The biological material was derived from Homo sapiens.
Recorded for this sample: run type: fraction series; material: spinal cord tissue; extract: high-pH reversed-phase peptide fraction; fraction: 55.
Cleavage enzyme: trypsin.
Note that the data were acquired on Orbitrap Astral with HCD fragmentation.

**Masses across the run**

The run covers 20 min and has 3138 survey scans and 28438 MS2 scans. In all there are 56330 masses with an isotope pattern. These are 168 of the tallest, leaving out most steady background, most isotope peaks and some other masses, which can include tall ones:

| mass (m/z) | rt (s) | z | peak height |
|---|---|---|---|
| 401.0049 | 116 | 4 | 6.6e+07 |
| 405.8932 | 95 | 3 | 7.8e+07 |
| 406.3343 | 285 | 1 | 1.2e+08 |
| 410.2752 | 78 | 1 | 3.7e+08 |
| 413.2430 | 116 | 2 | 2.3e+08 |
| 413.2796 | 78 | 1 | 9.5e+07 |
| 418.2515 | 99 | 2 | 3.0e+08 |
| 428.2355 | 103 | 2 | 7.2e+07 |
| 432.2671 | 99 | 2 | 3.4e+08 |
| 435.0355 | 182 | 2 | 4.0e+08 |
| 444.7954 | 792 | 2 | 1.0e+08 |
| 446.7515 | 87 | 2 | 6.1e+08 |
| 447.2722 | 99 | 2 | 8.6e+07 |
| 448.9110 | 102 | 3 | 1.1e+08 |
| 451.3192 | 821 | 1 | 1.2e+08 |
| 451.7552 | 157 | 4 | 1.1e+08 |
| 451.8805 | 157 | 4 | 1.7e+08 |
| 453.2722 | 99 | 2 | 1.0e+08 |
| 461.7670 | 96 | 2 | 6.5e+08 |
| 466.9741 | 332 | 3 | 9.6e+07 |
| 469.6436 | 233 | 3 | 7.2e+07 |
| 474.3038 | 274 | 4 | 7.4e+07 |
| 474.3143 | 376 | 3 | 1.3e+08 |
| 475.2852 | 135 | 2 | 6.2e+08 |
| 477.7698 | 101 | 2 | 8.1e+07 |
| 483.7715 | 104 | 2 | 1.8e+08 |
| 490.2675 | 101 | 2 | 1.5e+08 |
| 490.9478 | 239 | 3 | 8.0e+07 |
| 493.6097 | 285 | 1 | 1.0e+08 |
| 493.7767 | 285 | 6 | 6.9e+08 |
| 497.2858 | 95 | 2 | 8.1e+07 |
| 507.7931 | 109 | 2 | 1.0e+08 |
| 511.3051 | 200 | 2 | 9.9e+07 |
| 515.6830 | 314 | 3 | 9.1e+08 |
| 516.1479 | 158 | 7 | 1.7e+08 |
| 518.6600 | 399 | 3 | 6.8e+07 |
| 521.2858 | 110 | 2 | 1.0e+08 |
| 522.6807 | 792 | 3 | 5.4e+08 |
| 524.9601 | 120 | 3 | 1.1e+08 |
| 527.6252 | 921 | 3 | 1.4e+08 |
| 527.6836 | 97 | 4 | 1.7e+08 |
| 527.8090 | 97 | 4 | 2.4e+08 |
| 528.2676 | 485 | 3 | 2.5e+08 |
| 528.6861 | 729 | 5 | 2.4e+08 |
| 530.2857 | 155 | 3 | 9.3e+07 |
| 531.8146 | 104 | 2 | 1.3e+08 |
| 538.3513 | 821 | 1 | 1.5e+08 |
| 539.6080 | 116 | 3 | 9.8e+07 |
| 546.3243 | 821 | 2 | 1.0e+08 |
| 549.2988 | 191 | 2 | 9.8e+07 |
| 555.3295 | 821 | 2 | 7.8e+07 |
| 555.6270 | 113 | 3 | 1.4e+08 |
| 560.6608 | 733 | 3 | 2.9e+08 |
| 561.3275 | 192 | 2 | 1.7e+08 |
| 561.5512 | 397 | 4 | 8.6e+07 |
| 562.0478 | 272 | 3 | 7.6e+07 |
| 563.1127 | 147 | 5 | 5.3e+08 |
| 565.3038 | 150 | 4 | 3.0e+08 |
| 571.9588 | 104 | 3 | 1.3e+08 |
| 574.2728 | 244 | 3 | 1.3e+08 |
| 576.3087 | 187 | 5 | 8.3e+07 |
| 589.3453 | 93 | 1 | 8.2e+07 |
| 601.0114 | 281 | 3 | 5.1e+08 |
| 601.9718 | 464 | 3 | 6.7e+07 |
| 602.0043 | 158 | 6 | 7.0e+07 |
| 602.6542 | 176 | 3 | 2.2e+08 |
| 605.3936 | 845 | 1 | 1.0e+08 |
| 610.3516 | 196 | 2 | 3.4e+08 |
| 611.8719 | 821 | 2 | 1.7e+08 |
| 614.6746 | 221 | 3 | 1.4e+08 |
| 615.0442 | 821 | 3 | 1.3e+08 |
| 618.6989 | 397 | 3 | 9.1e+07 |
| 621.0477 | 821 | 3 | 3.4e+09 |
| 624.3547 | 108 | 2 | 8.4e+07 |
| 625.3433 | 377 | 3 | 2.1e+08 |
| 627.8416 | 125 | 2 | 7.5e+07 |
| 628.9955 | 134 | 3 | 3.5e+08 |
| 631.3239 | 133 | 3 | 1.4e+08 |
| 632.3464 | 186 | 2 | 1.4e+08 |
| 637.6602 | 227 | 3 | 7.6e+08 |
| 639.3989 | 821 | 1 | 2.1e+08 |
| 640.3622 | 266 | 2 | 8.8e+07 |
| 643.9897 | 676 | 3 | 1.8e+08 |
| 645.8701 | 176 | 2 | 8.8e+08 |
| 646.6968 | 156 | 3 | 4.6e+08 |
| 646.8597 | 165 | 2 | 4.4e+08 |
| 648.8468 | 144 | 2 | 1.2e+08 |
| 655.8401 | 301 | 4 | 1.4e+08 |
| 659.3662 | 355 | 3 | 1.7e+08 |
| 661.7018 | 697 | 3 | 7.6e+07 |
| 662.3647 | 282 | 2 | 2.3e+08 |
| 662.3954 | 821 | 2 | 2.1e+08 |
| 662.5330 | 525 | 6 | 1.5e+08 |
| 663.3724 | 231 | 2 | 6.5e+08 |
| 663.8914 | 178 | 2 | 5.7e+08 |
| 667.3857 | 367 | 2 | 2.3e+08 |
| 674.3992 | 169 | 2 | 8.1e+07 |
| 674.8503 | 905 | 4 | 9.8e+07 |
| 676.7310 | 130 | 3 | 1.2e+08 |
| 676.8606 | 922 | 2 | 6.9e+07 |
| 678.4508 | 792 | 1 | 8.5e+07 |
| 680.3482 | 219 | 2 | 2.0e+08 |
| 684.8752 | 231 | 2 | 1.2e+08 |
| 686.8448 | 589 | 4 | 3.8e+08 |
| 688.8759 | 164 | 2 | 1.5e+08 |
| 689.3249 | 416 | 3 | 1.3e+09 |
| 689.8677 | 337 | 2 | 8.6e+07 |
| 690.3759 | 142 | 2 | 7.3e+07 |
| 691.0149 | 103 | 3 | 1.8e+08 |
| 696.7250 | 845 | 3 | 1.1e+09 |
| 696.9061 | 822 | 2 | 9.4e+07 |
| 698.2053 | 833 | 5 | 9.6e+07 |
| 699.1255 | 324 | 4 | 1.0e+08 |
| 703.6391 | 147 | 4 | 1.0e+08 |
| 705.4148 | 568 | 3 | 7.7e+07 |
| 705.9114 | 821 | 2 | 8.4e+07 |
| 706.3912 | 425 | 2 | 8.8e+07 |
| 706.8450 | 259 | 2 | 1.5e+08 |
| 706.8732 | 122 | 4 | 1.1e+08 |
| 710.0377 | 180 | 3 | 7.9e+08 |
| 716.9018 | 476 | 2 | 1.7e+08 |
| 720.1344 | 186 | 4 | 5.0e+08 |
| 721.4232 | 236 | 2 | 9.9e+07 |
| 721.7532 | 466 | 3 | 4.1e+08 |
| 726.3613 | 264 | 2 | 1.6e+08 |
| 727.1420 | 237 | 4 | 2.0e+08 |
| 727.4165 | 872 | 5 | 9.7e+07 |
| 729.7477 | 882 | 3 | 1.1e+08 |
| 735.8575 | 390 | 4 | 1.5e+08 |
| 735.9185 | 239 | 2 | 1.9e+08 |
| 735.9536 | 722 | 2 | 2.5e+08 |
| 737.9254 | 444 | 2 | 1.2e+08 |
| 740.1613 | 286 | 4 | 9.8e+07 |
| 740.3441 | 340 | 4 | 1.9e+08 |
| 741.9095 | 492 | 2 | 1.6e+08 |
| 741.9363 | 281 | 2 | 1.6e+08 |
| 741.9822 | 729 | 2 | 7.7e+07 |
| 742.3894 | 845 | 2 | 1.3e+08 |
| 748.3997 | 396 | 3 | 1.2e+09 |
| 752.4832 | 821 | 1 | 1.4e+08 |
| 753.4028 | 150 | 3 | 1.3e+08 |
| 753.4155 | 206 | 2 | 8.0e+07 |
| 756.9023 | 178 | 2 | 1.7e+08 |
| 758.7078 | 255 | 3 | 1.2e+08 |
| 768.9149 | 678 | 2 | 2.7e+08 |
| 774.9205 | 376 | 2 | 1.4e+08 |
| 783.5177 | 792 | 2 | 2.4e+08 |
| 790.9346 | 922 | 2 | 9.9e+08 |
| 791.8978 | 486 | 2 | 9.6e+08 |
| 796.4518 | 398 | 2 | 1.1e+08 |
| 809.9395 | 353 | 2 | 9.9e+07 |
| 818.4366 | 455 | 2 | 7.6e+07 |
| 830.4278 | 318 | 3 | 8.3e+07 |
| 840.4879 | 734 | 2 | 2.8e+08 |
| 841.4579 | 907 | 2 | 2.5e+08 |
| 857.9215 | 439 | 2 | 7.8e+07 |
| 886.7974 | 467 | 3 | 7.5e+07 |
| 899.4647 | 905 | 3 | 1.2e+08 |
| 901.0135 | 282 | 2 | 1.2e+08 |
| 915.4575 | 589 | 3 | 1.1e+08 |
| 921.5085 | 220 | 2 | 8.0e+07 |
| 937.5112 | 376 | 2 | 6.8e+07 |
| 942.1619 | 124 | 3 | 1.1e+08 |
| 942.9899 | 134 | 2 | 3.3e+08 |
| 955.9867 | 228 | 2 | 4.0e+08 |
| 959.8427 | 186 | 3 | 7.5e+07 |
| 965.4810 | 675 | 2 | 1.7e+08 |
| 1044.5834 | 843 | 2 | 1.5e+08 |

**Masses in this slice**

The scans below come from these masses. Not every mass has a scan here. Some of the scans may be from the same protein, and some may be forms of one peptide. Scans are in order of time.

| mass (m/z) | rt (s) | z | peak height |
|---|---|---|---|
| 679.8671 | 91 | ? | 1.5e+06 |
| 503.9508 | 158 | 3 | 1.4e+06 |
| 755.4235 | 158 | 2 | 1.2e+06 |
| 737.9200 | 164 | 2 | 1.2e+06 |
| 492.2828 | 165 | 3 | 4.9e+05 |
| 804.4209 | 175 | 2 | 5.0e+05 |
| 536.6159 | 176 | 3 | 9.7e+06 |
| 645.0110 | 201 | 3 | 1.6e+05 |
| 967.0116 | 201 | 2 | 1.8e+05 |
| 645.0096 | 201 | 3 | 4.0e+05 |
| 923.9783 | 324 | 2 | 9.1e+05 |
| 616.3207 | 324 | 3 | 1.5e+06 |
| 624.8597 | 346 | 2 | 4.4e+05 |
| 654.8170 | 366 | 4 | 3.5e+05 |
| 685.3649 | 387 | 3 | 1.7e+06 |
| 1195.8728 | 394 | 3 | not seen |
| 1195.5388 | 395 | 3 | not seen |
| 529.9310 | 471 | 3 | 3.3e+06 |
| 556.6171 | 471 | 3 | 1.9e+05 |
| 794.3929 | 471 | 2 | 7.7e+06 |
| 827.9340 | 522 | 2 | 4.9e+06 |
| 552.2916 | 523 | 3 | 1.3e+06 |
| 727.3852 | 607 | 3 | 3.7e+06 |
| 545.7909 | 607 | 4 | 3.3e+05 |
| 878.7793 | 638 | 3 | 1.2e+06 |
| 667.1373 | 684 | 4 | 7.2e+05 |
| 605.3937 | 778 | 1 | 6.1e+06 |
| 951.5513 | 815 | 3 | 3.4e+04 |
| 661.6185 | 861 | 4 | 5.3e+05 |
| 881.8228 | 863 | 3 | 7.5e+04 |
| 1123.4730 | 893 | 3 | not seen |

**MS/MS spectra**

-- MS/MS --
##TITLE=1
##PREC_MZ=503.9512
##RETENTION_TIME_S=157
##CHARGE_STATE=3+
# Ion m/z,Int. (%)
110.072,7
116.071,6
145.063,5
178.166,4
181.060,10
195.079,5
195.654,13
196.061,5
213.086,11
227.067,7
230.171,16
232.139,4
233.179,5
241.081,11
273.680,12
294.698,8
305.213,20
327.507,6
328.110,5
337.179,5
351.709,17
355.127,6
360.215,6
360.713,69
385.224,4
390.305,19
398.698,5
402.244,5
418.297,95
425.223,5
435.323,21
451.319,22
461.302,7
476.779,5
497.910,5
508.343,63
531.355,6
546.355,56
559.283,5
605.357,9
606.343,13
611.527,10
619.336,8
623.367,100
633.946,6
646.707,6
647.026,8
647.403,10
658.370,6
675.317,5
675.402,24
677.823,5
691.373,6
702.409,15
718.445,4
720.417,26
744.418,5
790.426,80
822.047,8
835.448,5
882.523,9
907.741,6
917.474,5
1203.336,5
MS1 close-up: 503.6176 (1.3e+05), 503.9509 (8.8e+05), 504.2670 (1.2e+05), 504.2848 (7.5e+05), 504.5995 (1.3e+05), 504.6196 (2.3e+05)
Ranking:
1. (+304.21)-IQEDPN(+0.98)GK(+304.21) [almost certain, 99%]
Annotation: 451.32 y1 +K(+304.21) | 508.34 y2 +G | 623.37 y3 +N(+0.98) | 720.42 y4 +P | 360.71 y4^2 | 835.45 y5 +D | 418.30 b1 +(+304.21)-I | 546.36 b2 +Q | 675.40 b3 +E | 790.43 b4 +D | 605.36 y3-H2O | 606.34 y3-NH3 | 702.41 y4-H2O | 658.37 b3-NH3 | 390.31 a1 | 647.40 a3 | 213.09 int DP | 305.21 intact tag

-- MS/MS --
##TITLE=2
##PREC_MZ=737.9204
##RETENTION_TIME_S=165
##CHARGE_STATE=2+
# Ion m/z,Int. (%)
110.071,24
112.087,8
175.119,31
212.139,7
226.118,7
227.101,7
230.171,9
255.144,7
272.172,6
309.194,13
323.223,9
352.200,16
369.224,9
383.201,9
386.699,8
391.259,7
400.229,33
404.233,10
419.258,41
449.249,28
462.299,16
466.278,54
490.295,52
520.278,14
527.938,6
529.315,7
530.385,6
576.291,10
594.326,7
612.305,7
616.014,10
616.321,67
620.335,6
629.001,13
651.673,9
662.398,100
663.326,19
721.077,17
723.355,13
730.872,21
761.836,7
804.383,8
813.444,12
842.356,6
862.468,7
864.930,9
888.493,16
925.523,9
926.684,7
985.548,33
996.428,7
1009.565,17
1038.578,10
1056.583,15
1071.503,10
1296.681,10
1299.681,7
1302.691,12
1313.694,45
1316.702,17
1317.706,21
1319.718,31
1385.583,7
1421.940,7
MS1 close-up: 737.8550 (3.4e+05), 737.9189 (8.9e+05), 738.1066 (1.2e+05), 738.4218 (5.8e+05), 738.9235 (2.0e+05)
Ranking:
1. (+304.21)-NAPPEPVPPPR [almost certain, 99%]
Annotation: 175.12 y1 +R | 272.17 y2 +P | 369.22 y3 +P | 466.28 y4 +P | 662.40 y6 +PV | 888.49 y8 +PE | 985.55 y9 +P | 1056.58 y10 +A | 419.26 b1 +(+304.21)-N | 490.30 b2 +A | 813.44 b5 +PPE | 1009.57 b7 +PV | 255.14 y2-NH3 | 352.20 y3-NH3 | 449.25 y4-NH3 | 1038.58 y10-H2O | 520.28 y10-NH3^2 | 391.26 a1 | 462.30 a2 | 227.10 int PE | 112.09 imm R-NH3

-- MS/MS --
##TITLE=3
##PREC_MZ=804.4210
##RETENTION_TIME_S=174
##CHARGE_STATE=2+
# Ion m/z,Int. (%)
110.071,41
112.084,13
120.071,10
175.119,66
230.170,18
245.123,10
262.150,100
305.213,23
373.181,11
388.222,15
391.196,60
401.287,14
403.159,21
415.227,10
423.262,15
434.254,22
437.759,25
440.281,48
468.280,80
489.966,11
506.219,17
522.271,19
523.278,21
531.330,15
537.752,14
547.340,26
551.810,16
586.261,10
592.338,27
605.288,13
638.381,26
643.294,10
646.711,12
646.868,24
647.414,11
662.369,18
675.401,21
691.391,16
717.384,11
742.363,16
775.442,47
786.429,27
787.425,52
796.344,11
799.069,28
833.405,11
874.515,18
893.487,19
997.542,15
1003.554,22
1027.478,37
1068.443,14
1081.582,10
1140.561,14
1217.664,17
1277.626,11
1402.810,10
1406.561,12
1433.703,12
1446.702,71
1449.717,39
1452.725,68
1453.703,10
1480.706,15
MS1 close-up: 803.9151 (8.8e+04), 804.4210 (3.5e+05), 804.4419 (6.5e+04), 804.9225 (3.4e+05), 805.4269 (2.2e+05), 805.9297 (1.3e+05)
Ranking:
1. (+304.21)-YLGHVEVDESR [almost certain, 99%]
Annotation: 175.12 y1 +R | 262.15 y2 +S | 391.20 y3 +E | 506.22 y4 +D | 605.29 y5 +V | 833.41 y7 +VE | 1027.48 y9 +GH | 1140.56 y10 +L | 468.28 b1 +(+304.21)-Y | 638.38 b3 +LG | 775.44 b4 +H | 874.52 b5 +V | 437.76 b5^2 | 1003.55 b6 +E | 551.81 b7^2 +V | 1217.66 b8 +D | 1433.70 b10 +ES | 245.12 y2-NH3 | 373.18 y3-H2O | 440.28 a1 | 110.07 imm H | 305.21 intact tag

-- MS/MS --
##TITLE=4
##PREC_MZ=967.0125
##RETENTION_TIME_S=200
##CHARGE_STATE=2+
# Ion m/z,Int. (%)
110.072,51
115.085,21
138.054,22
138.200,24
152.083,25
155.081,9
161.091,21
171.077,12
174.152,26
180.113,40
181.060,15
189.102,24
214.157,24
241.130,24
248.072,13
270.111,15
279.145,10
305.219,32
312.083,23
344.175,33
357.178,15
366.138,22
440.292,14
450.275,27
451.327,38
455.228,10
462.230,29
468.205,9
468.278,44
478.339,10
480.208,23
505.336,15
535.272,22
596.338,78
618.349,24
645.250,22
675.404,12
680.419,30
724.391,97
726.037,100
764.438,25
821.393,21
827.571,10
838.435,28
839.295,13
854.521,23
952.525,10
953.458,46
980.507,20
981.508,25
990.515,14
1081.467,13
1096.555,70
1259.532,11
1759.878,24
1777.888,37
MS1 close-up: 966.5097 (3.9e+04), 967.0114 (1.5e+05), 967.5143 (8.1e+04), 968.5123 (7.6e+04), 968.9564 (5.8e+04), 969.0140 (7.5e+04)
Ranking:
1. (+304.21)-YQQLDGEDQTK(+304.21) [almost certain, 99%]
Annotation: 451.33 y1 +K(+304.21) | 680.42 y3 +QT | 981.51 y6 +GED | 1096.56 y7 +D | 468.28 b1 +(+304.21)-Y | 596.34 b2 +Q | 724.39 b3 +Q | 357.18 int QLD

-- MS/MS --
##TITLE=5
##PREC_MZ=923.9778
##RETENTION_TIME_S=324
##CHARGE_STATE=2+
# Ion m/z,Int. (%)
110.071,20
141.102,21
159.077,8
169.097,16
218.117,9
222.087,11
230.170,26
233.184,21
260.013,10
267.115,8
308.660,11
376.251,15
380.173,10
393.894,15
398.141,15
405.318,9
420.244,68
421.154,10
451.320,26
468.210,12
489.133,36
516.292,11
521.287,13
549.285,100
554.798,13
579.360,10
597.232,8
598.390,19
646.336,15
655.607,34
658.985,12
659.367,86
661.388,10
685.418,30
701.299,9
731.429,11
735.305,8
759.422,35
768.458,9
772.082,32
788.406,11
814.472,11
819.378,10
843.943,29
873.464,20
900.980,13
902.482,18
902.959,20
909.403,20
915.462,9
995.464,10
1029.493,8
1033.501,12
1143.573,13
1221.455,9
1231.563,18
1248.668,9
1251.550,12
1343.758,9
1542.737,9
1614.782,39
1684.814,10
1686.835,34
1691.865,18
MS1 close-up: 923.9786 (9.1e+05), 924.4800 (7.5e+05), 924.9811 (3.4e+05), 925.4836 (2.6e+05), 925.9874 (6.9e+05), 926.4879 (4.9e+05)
Ranking:
1. (+304.21)-DEPINC(+57.02)ESFK(+304.21) [almost certain, 99%]
Annotation: 451.32 y1 +K(+304.21) | 598.39 y2 +F | 685.42 y3 +S | 814.47 y4 +E | 420.24 b1 +(+304.21)-D | 549.29 b2 +E | 646.34 b3 +P | 759.42 b4 +I | 873.46 b5 +N | 1033.50 b6 +C(+57.02) | 1231.56 b8-H2O | 521.29 a2 | 731.43 a4 | 915.46 parent-NH3^2

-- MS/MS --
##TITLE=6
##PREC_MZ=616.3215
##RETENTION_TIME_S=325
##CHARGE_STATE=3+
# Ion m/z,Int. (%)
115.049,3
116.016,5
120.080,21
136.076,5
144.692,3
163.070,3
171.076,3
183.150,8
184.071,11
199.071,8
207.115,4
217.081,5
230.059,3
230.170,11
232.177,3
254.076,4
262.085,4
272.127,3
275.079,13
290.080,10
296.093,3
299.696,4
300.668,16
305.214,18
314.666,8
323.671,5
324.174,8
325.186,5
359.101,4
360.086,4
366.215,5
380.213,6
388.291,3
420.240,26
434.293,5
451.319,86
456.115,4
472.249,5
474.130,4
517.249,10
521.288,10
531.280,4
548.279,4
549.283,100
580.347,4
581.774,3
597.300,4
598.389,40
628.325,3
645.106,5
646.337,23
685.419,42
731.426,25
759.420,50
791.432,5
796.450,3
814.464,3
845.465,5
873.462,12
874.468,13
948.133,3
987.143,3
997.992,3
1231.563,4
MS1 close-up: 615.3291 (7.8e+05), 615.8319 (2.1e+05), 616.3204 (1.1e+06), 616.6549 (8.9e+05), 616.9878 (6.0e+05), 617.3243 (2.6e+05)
Same neutral mass as scan 5, in a different charge state and at about the same time. Recurring here: scan 5's b2, b3, b4, b5, y1, y2, y3 and y4.
Ranking:
1. (+304.21)-DEPINC(+57.02)ESFK(+304.21) [almost certain, 99%]
Annotation: 451.32 y1 +K(+304.21) | 598.39 y2 +F | 299.70 y2^2 | 685.42 y3 +S | 814.46 y4 +E | 420.24 b1 +(+304.21)-D | 549.28 b2 +E | 646.34 b3 +P | 759.42 b4 +I | 873.46 b5 +N | 434.29 y1-NH3 | 796.45 y4-H2O | 628.33 b3-H2O | 1231.56 b8-H2O | 521.29 a2 | 731.43 a4 | 845.47 a5 | 199.07 int ES-H2O | 217.08 int ES | 262.09 int C(+57.02)E-CO | 275.08 int NC(+57.02) | 290.08 int C(+57.02)E | 325.19 int PIN | 120.08 imm F | 305.21 intact tag | 874.47 b5 isotope

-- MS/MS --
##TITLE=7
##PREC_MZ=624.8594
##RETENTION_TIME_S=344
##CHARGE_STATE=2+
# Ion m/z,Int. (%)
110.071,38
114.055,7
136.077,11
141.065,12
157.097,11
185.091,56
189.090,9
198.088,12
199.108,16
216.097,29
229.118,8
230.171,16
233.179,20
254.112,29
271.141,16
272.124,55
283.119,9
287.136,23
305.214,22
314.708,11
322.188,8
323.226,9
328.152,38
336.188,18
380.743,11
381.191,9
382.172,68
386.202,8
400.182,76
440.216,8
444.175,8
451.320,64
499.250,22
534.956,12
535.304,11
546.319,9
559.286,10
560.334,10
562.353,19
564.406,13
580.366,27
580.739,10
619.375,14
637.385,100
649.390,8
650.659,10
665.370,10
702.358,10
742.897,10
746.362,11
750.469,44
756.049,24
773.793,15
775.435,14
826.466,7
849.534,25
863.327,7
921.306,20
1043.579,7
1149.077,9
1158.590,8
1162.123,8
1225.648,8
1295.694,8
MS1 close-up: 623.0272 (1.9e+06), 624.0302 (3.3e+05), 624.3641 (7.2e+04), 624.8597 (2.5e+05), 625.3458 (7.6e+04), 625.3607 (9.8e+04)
Ranking:
1. (+42.01)-AASQVLGEK(+304.21) [almost certain, 99%]
Annotation: 451.32 y1 +K(+304.21) | 580.37 y2 +E | 637.39 y3 +G | 750.47 y4 +L | 849.53 y5 +V | 114.06 b1 +(+42.01)-A | 185.09 b2 +A | 272.12 b3 +S | 400.18 b4 +Q | 499.25 b5 +V | 562.35 y2-H2O | 619.38 y3-H2O | 254.11 b3-H2O | 382.17 b4-H2O | 157.10 a2 | 198.09 int SQ-H2O | 216.10 int SQ | 287.14 int ASQ | 386.20 int ASQV | 305.21 intact tag

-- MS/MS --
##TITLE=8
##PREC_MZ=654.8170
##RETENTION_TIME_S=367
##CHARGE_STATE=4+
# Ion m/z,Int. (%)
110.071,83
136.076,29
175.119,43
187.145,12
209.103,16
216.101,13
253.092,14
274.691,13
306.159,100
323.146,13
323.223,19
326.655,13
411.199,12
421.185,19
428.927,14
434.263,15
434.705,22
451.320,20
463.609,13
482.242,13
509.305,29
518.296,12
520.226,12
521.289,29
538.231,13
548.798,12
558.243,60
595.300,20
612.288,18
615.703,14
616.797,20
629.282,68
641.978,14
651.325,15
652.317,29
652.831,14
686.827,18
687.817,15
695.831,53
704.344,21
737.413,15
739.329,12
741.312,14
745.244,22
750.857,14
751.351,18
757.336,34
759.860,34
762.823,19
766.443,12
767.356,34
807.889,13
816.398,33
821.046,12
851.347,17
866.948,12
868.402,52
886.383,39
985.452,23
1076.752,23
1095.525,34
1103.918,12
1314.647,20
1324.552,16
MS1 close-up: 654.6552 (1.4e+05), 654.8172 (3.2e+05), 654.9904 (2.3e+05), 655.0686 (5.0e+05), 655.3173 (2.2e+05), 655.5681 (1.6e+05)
Ranking:
1. (+304.21)-ESMDTINHASQLVEQAHDMR [almost certain, 99%]
Annotation: 175.12 y1 +R | 306.16 y2 +M | 421.19 y3 +D | 558.24 y4 +H | 629.28 y5 +A | 757.34 y6 +Q | 886.38 y7 +E | 985.45 y8 +V | 434.26 b1 +(+304.21)-E | 521.29 b2 +S | 767.36 b4 +MD | 868.40 b5 +T | 1095.53 b7 +IN | 616.80 b8^2 +H | 695.83 b10^2 +AS | 759.86 b11^2 +Q | 816.40 b12^2 +L | 739.33 y6-H2O | 686.83 b10-H2O^2 | 750.86 b11-H2O^2 | 751.35 b11-NH3^2 | 807.89 b12-NH3^2 | 209.10 int HA | 253.09 int HD | 323.15 int NHA | 110.07 imm H

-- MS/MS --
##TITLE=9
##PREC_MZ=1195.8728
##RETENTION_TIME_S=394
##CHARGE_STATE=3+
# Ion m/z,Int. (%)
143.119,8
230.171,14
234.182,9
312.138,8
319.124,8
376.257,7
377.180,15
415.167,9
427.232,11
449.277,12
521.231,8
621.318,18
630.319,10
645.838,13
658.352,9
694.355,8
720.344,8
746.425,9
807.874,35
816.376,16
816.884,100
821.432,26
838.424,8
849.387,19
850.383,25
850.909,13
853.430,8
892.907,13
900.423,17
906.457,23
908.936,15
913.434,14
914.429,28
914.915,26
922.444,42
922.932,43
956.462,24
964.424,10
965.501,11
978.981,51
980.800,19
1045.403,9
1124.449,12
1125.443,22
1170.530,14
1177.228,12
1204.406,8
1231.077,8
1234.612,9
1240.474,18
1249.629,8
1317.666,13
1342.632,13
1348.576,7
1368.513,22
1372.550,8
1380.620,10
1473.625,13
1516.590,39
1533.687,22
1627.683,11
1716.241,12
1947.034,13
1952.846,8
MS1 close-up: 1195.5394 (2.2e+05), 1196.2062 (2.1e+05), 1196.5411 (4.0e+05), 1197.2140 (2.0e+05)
Ranking:
1. (+304.21)-K(+304.21)C(+57.02)DC(+57.02)SGNSDPNLIFEDC(+57.02)DEVTGQC(+57.02)R at M+1 [highly likely, 90%]
Annotation: 720.34 y6 | 849.39 y7 +E | 964.42 y8 +D | 1124.45 y9 +C(+57.02) | 1368.51 y11 +ED | 1952.85 y16 | 449.28 b2^2 +(+304.21)-K(+304.21)C(+57.02) | 630.32 b5^2 +DC(+57.02)S | 816.88 b9^2 | 922.44 b11^2 +PN | 978.98 b12^2 +L | 1231.08 b16^2 | 621.32 b5-H2O^2 | 807.87 b9-H2O^2 | 913.43 b11-H2O^2 | 850.38 y7 isotope | 1125.44 y9 isotope

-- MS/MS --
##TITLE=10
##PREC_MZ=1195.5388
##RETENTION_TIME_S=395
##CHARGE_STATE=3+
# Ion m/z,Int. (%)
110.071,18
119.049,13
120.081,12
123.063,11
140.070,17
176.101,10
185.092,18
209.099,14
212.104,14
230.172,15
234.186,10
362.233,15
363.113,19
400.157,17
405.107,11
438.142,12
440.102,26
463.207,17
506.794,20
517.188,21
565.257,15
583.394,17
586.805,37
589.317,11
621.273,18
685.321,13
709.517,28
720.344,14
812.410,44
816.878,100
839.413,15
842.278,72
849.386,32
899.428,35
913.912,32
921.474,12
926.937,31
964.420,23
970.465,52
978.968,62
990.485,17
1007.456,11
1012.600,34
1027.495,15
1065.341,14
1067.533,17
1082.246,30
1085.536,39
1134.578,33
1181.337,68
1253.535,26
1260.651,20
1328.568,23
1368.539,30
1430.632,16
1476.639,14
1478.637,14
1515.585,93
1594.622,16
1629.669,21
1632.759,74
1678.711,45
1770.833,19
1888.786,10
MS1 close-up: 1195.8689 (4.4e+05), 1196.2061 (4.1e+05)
Ranking:
1. (+304.21)-K(+304.21)C(+57.02)DC(+57.02)SGNSDPNLIFEDC(+57.02)DEVTGQC(+57.02)R [highly likely, 90%]
Annotation: 463.21 y3 +QC(+57.02)R | 621.27 y5 +TG | 720.34 y6 +V | 849.39 y7 +E | 964.42 y8 +D | 1368.54 y11 +EDC(+57.02) | 1515.59 y12 +F | 506.79 b3^2 +(+304.21)-K(+304.21)C(+57.02)D | 586.81 b4^2 +C(+57.02) | 1632.76 b9 | 816.88 b9^2 | 978.97 b12^2 +PNL | 913.91 b11-NH3^2 | 970.47 b12-NH3^2 | 709.52 a1 | 405.11 int EDC(+57.02) | 120.08 imm F

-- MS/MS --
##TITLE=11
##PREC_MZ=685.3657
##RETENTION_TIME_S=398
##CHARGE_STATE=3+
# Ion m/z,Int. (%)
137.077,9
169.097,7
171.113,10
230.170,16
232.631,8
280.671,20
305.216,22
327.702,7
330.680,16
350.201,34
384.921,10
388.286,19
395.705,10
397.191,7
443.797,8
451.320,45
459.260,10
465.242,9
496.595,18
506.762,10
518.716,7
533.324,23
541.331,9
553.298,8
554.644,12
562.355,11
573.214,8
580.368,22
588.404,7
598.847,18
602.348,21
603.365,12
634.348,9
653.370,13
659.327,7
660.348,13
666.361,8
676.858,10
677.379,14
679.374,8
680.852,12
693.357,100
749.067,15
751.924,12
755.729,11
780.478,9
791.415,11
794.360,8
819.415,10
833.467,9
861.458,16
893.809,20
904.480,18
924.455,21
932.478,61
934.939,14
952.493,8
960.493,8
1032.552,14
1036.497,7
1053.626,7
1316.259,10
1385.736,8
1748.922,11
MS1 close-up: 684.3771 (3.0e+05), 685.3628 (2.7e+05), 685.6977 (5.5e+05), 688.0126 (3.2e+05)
Ranking:
1. (+304.21)-LDC(+57.02)PAAVVDDNEK(+304.21) [highly likely, 90%]
Annotation: 451.32 y1 +K(+304.21) | 580.37 y2 +E | 924.46 y5 +DDN | 533.32 b2 +(+304.21)-LD | 693.36 b3 +C(+57.02) | 861.46 b5 +PA | 932.48 b6 +A | 562.36 y2-H2O | 677.38 y3-NH3 | 791.42 y4-H2O | 553.30 y7-NH3^2 | 305.22 intact tag

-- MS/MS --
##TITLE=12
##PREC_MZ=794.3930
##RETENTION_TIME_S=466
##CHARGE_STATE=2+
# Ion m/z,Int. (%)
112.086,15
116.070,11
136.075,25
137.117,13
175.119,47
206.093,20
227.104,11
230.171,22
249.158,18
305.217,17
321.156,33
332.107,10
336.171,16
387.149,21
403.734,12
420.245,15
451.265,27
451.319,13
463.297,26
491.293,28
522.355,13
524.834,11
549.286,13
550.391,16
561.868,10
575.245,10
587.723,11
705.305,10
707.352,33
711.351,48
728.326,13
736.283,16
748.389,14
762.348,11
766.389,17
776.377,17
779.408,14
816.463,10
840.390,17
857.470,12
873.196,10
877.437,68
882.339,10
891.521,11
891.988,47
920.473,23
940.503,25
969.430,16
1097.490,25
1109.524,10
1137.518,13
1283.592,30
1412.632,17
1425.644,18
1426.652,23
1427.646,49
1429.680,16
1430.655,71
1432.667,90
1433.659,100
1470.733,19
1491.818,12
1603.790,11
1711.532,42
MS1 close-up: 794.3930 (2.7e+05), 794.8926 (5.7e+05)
Ranking:
1. (+304.21)-WQEEMELYR [almost certain, 99%]
Annotation: 175.12 y1 +R | 451.27 y3 +LY | 711.35 y5 +ME | 840.39 y6 +E | 969.43 y7 +E | 1097.49 y8 +Q | 491.29 b1 +(+304.21)-W | 748.39 b3 +QE | 877.44 b4 +E | 1137.52 b6 +ME | 321.16 y2-NH3 | 463.30 a1 | 1109.52 a6 | 387.15 int QEE | 112.09 imm R-NH3 | 136.08 imm Y

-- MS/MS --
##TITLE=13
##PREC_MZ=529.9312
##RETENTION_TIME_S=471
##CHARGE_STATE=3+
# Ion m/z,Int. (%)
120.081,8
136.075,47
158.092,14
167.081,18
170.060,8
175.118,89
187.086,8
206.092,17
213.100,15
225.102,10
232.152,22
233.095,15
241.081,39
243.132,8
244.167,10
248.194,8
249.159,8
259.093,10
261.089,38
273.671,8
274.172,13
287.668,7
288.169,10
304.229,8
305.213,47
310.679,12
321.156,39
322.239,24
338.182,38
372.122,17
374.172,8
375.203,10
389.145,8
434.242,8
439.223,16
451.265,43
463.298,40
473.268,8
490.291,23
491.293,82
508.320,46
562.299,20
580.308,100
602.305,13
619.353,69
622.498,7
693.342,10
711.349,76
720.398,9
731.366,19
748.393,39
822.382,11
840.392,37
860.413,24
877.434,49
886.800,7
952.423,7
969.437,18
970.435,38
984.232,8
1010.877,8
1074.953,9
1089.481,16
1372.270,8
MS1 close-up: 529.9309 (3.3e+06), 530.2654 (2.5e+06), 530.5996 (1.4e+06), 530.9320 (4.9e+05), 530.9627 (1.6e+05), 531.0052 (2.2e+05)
Same neutral mass as scan 12, in a different charge state and at about the same time. Shared peaks include scan 12's b1, b3, b4, y1, y3, y5, y6 and y7.
Ranking:
1. (+304.21)-WQEEMELYR [almost certain, 99%]
Annotation: 175.12 y1 +R | 338.18 y2 +Y | 451.27 y3 +L | 580.31 y4 +E | 711.35 y5 +M | 840.39 y6 +E | 969.44 y7 +E | 491.29 b1 +(+304.21)-W | 619.35 b2 +Q | 748.39 b3 +E | 877.43 b4 +E | 158.09 y1-NH3 | 321.16 y2-NH3 | 434.24 y3-NH3 | 562.30 y4-H2O | 693.34 y5-H2O | 822.38 y6-H2O | 731.37 b3-NH3 | 860.41 b4-NH3 | 463.30 a1 | 720.40 a3 | 233.10 int EM-CO | 241.08 int EE-H2O | 243.13 int EL | 259.09 int EE | 261.09 int EM | 374.17 int MEL | 136.08 imm Y | 305.21 intact tag

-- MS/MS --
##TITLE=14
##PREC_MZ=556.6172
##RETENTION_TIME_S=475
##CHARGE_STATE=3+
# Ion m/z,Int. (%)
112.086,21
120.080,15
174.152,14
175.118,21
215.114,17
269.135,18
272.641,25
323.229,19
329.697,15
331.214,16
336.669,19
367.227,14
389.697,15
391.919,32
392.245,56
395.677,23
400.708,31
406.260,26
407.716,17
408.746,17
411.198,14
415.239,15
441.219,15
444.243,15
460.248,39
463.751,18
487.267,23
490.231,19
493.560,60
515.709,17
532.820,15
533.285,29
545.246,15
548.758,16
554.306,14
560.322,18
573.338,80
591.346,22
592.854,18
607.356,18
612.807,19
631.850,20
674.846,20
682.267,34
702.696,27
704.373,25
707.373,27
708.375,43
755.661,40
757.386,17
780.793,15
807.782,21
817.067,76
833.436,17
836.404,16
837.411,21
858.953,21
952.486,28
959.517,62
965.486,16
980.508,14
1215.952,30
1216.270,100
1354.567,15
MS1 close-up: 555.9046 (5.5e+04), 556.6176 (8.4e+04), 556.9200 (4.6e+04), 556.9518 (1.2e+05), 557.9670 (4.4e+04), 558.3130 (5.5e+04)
Ranking:
1. (+304.21)-SWEEQMIEVGR [almost certain, 99%]
Annotation: 175.12 y1 +R | 331.21 y3 +VG | 460.25 y4 +E | 573.34 y5 +I | 704.37 y6 +M | 392.25 b1 +(+304.21)-S | 707.37 b3 +WE | 836.40 b4 +E | 215.11 y2-NH3 | 407.72 y7-H2O^2 | 560.32 b2-H2O | 112.09 imm R-NH3

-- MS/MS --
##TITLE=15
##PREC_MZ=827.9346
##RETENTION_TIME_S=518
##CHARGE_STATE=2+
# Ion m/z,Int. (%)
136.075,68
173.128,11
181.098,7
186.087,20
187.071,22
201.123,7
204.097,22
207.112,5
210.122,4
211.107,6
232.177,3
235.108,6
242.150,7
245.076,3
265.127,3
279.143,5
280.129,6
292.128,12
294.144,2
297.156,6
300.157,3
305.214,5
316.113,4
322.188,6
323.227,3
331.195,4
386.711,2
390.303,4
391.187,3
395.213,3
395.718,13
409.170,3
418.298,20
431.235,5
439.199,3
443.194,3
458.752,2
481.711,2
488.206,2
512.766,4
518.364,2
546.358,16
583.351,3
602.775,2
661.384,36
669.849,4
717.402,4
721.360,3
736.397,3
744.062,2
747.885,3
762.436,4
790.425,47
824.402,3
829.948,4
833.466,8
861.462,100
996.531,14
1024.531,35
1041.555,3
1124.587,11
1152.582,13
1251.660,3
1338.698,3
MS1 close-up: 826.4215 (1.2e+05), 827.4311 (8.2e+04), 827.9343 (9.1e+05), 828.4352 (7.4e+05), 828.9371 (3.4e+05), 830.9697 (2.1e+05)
Ranking:
1. (+304.21)-LQDEAYQVSLQG [almost certain, 99%]
Annotation: 204.10 y2 +QG | 418.30 b1 +(+304.21)-L | 546.36 b2 +Q | 661.38 b3 +D | 790.43 b4 +E | 861.46 b5 +A | 1024.53 b6 +Y | 1152.58 b7 +Q | 1251.66 b8 +V | 1338.70 b9 +S | 186.09 y2-H2O | 187.07 y2-NH3 | 300.16 y3-NH3 | 390.30 a1 | 518.36 a2 | 762.44 a4 | 833.47 a5 | 996.53 a6 | 1124.59 a7 | 173.13 int SL-CO | 201.12 int SL | 207.11 int AY-CO | 235.11 int AY | 242.15 int LQ | 245.08 int DE | 292.13 int YQ | 316.11 int DEA | 136.08 imm Y | 305.21 intact tag

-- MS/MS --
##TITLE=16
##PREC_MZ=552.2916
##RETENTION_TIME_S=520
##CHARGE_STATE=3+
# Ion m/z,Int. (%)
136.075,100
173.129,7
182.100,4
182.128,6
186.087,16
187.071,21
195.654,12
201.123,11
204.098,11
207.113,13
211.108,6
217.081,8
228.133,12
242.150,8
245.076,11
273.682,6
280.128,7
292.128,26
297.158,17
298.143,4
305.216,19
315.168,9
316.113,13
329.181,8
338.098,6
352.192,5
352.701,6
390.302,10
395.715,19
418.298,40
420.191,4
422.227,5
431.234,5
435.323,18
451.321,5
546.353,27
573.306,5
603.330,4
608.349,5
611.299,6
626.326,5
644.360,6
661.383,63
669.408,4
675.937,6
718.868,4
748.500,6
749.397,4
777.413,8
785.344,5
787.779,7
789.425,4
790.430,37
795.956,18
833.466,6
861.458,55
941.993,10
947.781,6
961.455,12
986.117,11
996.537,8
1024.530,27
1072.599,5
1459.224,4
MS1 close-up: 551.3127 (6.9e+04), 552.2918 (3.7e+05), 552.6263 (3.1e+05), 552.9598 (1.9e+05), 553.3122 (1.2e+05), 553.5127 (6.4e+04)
Same neutral mass as scan 15, at another charge and at about the same time. The peaks in common include scan 15's b1, b2, b3, b4, b5, b6 and y2.
Ranking:
1. (+304.21)-LQDEAYQVSLQG [almost certain, 99%]
Annotation: 204.10 y2 +QG | 418.30 b1 +(+304.21)-L | 546.35 b2 +Q | 661.38 b3 +D | 790.43 b4 +E | 861.46 b5 +A | 1024.53 b6 +Y | 186.09 y2-H2O | 187.07 y2-NH3 | 644.36 b3-NH3 | 390.30 a1 | 833.47 a5 | 996.54 a6 | 173.13 int SL-CO | 201.12 int SL | 217.08 int DE-CO | 228.13 int QV | 242.15 int LQ | 245.08 int DE | 292.13 int YQ | 315.17 int QVS | 316.11 int DEA | 329.18 int SLQ | 136.08 imm Y | 305.22 intact tag

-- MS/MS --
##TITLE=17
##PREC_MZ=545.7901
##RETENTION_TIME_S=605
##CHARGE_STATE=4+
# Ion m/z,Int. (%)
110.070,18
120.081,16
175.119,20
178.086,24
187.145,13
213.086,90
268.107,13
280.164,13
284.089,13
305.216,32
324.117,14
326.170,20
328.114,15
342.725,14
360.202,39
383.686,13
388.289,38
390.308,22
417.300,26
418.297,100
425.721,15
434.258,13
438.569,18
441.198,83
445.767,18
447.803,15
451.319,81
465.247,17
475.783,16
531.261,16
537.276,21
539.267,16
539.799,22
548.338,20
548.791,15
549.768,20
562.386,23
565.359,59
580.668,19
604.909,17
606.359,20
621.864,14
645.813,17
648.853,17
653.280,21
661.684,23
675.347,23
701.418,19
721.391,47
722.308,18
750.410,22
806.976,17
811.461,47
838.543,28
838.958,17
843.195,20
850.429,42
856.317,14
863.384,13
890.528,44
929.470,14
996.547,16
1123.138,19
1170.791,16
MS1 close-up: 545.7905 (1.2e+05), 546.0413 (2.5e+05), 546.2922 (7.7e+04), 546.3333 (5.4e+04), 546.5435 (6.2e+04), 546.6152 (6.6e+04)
Ranking:
1. (+304.21)-LMGDEPDLDPDINK(+304.21) [almost certain, 99%]
Annotation: 451.32 y1 +K(+304.21) | 565.36 y2 +N | 890.53 y5 +PDI | 445.77 y5^2 | 418.30 b1 +(+304.21)-L | 606.36 b3 +MG | 721.39 b4 +D | 850.43 b5 +E | 548.34 y2-NH3 | 929.47 b6-H2O | 326.17 int PDL | 328.11 int DPD | 441.20 int PDLD | 653.28 int PDLDPD | 305.22 intact tag

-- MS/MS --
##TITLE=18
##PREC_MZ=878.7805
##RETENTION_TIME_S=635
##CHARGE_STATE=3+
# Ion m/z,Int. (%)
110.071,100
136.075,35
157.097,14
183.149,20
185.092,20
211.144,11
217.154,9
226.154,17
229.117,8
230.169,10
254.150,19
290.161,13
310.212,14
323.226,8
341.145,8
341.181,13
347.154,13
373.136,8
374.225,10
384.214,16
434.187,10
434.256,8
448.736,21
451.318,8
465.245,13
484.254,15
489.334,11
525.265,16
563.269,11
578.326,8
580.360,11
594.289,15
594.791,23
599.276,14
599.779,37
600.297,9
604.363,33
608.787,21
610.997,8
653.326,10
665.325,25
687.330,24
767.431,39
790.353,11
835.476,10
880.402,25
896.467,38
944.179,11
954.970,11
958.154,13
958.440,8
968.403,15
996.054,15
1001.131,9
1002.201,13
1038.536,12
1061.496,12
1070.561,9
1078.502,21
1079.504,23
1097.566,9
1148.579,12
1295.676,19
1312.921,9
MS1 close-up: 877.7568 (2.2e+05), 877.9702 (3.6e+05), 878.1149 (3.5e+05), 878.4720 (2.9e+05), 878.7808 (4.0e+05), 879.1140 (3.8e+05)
Ranking:
1. (+304.21)-IADYEAASAVPGVAAEQPGVSPSGS [highly likely, 90%]
Annotation: 347.15 y4 | 434.19 y5 +S | 687.33 y8 +PGV | 489.33 b2 +(+304.21)-IA | 604.36 b3 +D | 767.43 b4 +Y | 896.47 b5 +E | 1038.54 b7 +AA | 1295.68 b10 +SAV | 254.15 int VPG | 341.18 int PGVS | 525.27 int PGVAAE | 136.08 imm Y

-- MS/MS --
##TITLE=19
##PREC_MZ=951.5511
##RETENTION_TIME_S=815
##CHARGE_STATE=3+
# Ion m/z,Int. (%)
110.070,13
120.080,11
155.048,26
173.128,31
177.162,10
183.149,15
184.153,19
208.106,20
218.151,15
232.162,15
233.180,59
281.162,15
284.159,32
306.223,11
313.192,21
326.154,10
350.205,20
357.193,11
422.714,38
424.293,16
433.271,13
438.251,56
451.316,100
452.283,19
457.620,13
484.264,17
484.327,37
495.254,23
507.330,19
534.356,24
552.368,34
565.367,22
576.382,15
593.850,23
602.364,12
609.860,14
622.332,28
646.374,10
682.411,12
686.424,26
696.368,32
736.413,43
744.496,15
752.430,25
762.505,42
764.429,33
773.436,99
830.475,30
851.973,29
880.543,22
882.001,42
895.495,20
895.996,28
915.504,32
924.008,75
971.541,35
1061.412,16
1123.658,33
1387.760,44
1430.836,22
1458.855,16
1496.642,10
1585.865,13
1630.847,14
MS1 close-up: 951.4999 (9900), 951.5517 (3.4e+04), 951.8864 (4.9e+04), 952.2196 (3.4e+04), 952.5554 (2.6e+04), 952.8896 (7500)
Ranking:
1. (+304.21)-GAPRPPPSSPPLSIMGLMPLTK(+304.21) [highly likely, 90%]
Annotation: 451.32 y1 +K(+304.21) | 552.37 y2 +T | 762.51 y4 +PL | 433.27 b2 +(+304.21)-GA | 686.42 b4 +PR | 880.54 b6 +PP | 1458.86 b12 | 773.44 b13^2 +S | 895.50 b15^2 +IM | 924.01 b16^2 +G | 534.36 y2-H2O | 744.50 y4-H2O | 764.43 b13-H2O^2 | 915.50 b16-NH3^2 | 971.54 b17-H2O^2 | 1430.84 a12 | 896.00 b15^2 isotope

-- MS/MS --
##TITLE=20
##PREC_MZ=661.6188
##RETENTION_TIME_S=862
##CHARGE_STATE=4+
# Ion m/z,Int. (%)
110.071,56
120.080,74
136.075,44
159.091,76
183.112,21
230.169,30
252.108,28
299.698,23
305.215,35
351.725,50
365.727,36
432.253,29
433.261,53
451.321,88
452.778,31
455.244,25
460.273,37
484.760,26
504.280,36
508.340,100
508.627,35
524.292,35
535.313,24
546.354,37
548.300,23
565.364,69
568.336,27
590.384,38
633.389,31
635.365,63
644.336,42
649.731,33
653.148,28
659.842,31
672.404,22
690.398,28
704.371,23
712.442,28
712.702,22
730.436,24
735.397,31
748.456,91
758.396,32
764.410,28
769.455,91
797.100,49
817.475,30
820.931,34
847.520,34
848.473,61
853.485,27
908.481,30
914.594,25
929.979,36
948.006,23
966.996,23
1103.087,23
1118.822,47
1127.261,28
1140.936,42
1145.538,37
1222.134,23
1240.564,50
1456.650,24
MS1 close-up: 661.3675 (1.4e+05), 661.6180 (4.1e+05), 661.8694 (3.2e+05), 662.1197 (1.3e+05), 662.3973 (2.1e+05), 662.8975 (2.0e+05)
Ranking:
1. (+304.21)-LTAASVGVQGSGWGWLGFNK(+304.21) [highly likely, 90%]
Annotation: 451.32 y1 +K(+304.21) | 565.36 y2 +N | 769.46 y4 +GF | 820.93 y12^2 | 590.38 b3 +(+304.21)-LTA | 748.46 b5 +AS | 847.52 b6 +V | 433.26 y5-NH3^2 | 120.08 imm F | 159.09 imm W | 305.22 intact tag

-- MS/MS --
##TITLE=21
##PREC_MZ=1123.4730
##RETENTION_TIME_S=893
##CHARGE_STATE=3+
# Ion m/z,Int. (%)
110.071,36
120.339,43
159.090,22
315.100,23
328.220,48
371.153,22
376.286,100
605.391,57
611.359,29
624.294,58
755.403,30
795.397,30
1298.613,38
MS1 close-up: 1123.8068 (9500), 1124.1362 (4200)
Ranking: not identified

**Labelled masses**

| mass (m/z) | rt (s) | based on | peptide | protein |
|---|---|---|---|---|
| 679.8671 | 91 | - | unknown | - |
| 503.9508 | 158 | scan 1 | (+304.21)-IQEDPN(+0.98)GK(+304.21) | CADM3 |
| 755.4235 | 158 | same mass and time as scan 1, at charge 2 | (+304.21)-IQEDPN(+0.98)GK(+304.21) | CADM3 |
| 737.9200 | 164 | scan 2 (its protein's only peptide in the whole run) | (+304.21)-NAPPEPVPPPR | VGF (rests on one peptide) |
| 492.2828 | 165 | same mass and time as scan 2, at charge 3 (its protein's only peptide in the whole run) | (+304.21)-NAPPEPVPPPR | VGF (rests on one peptide) |
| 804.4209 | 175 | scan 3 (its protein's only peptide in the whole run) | (+304.21)-YLGHVEVDESR | NUMB (rests on one peptide) |
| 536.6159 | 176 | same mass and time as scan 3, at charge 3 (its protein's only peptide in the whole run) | (+304.21)-YLGHVEVDESR | NUMB (rests on one peptide) |
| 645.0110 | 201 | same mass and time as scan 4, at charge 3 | (+304.21)-YQQLDGEDQTK(+304.21) | PTPRZ1 |
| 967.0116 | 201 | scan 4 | (+304.21)-YQQLDGEDQTK(+304.21) | PTPRZ1 |
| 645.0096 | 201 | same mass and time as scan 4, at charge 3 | (+304.21)-YQQLDGEDQTK(+304.21) | PTPRZ1 |
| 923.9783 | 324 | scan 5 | (+304.21)-DEPINC(+57.02)ESFK(+304.21) | PTPRZ1 |
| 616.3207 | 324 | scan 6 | (+304.21)-DEPINC(+57.02)ESFK(+304.21) | PTPRZ1 |
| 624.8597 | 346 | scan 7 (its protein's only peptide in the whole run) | (+42.01)-AASQVLGEK(+304.21) | UBIAD1 (rests on one peptide) |
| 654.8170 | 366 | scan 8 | (+304.21)-ESMDTINHASQLVEQAHDMR | LAMA4 |
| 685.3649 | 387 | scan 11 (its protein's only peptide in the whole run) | (+304.21)-LDC(+57.02)PAAVVDDNEK(+304.21) | NRIP3 (rests on one peptide) |
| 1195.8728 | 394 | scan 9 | (+304.21)-K(+304.21)C(+57.02)DC(+57.02)SGNSDPNLIFEDC(+57.02)DEVTGQC(+57.02)R at M+1 | LAMA4 |
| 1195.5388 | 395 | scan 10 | (+304.21)-K(+304.21)C(+57.02)DC(+57.02)SGNSDPNLIFEDC(+57.02)DEVTGQC(+57.02)R | LAMA4 |
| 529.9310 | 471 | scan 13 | (+304.21)-WQEEMELYR | APOA1 |
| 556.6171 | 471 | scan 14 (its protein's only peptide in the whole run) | (+304.21)-SWEEQMIEVGR | TFAM (rests on one peptide) |
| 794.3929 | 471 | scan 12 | (+304.21)-WQEEMELYR | APOA1 |
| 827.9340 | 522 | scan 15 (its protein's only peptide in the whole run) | (+304.21)-LQDEAYQVSLQG | DTNA (rests on one peptide) |
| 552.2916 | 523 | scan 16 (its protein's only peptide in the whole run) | (+304.21)-LQDEAYQVSLQG | DTNA (rests on one peptide) |
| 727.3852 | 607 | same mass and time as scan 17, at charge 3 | (+304.21)-LMGDEPDLDPDINK(+304.21) | USP9X (or a close relative) |
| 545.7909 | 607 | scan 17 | (+304.21)-LMGDEPDLDPDINK(+304.21) | USP9X (or a close relative) |
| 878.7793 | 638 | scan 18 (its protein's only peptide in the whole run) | (+304.21)-IADYEAASAVPGVAAEQPGVSPSGS | TIMM10B (rests on one peptide) |
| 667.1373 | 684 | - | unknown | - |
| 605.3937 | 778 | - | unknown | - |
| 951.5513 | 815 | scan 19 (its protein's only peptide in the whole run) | (+304.21)-GAPRPPPSSPPLSIMGLMPLTK(+304.21) | GABBR2 (rests on one peptide) |
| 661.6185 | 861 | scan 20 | (+304.21)-LTAASVGVQGSGWGWLGFNK(+304.21) | SOD2 |
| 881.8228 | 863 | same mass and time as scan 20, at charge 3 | (+304.21)-LTAASVGVQGSGWGWLGFNK(+304.21) | SOD2 |
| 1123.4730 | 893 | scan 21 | unknown | - |

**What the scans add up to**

- Scans 4, 5 and 6: 2 peptides of Receptor-type tyrosine-protein phosphatase zeta (PTPRZ1, P23471). These scans cover residues 350-360 and 2139-2148 of its 2315 residues.
- Scans 8, 9 and 10: 2 peptides of Laminin subunit alpha-4 (LAMA4, Q16363). These scans cover residues 186-210 and 373-392 of its 1823 residues.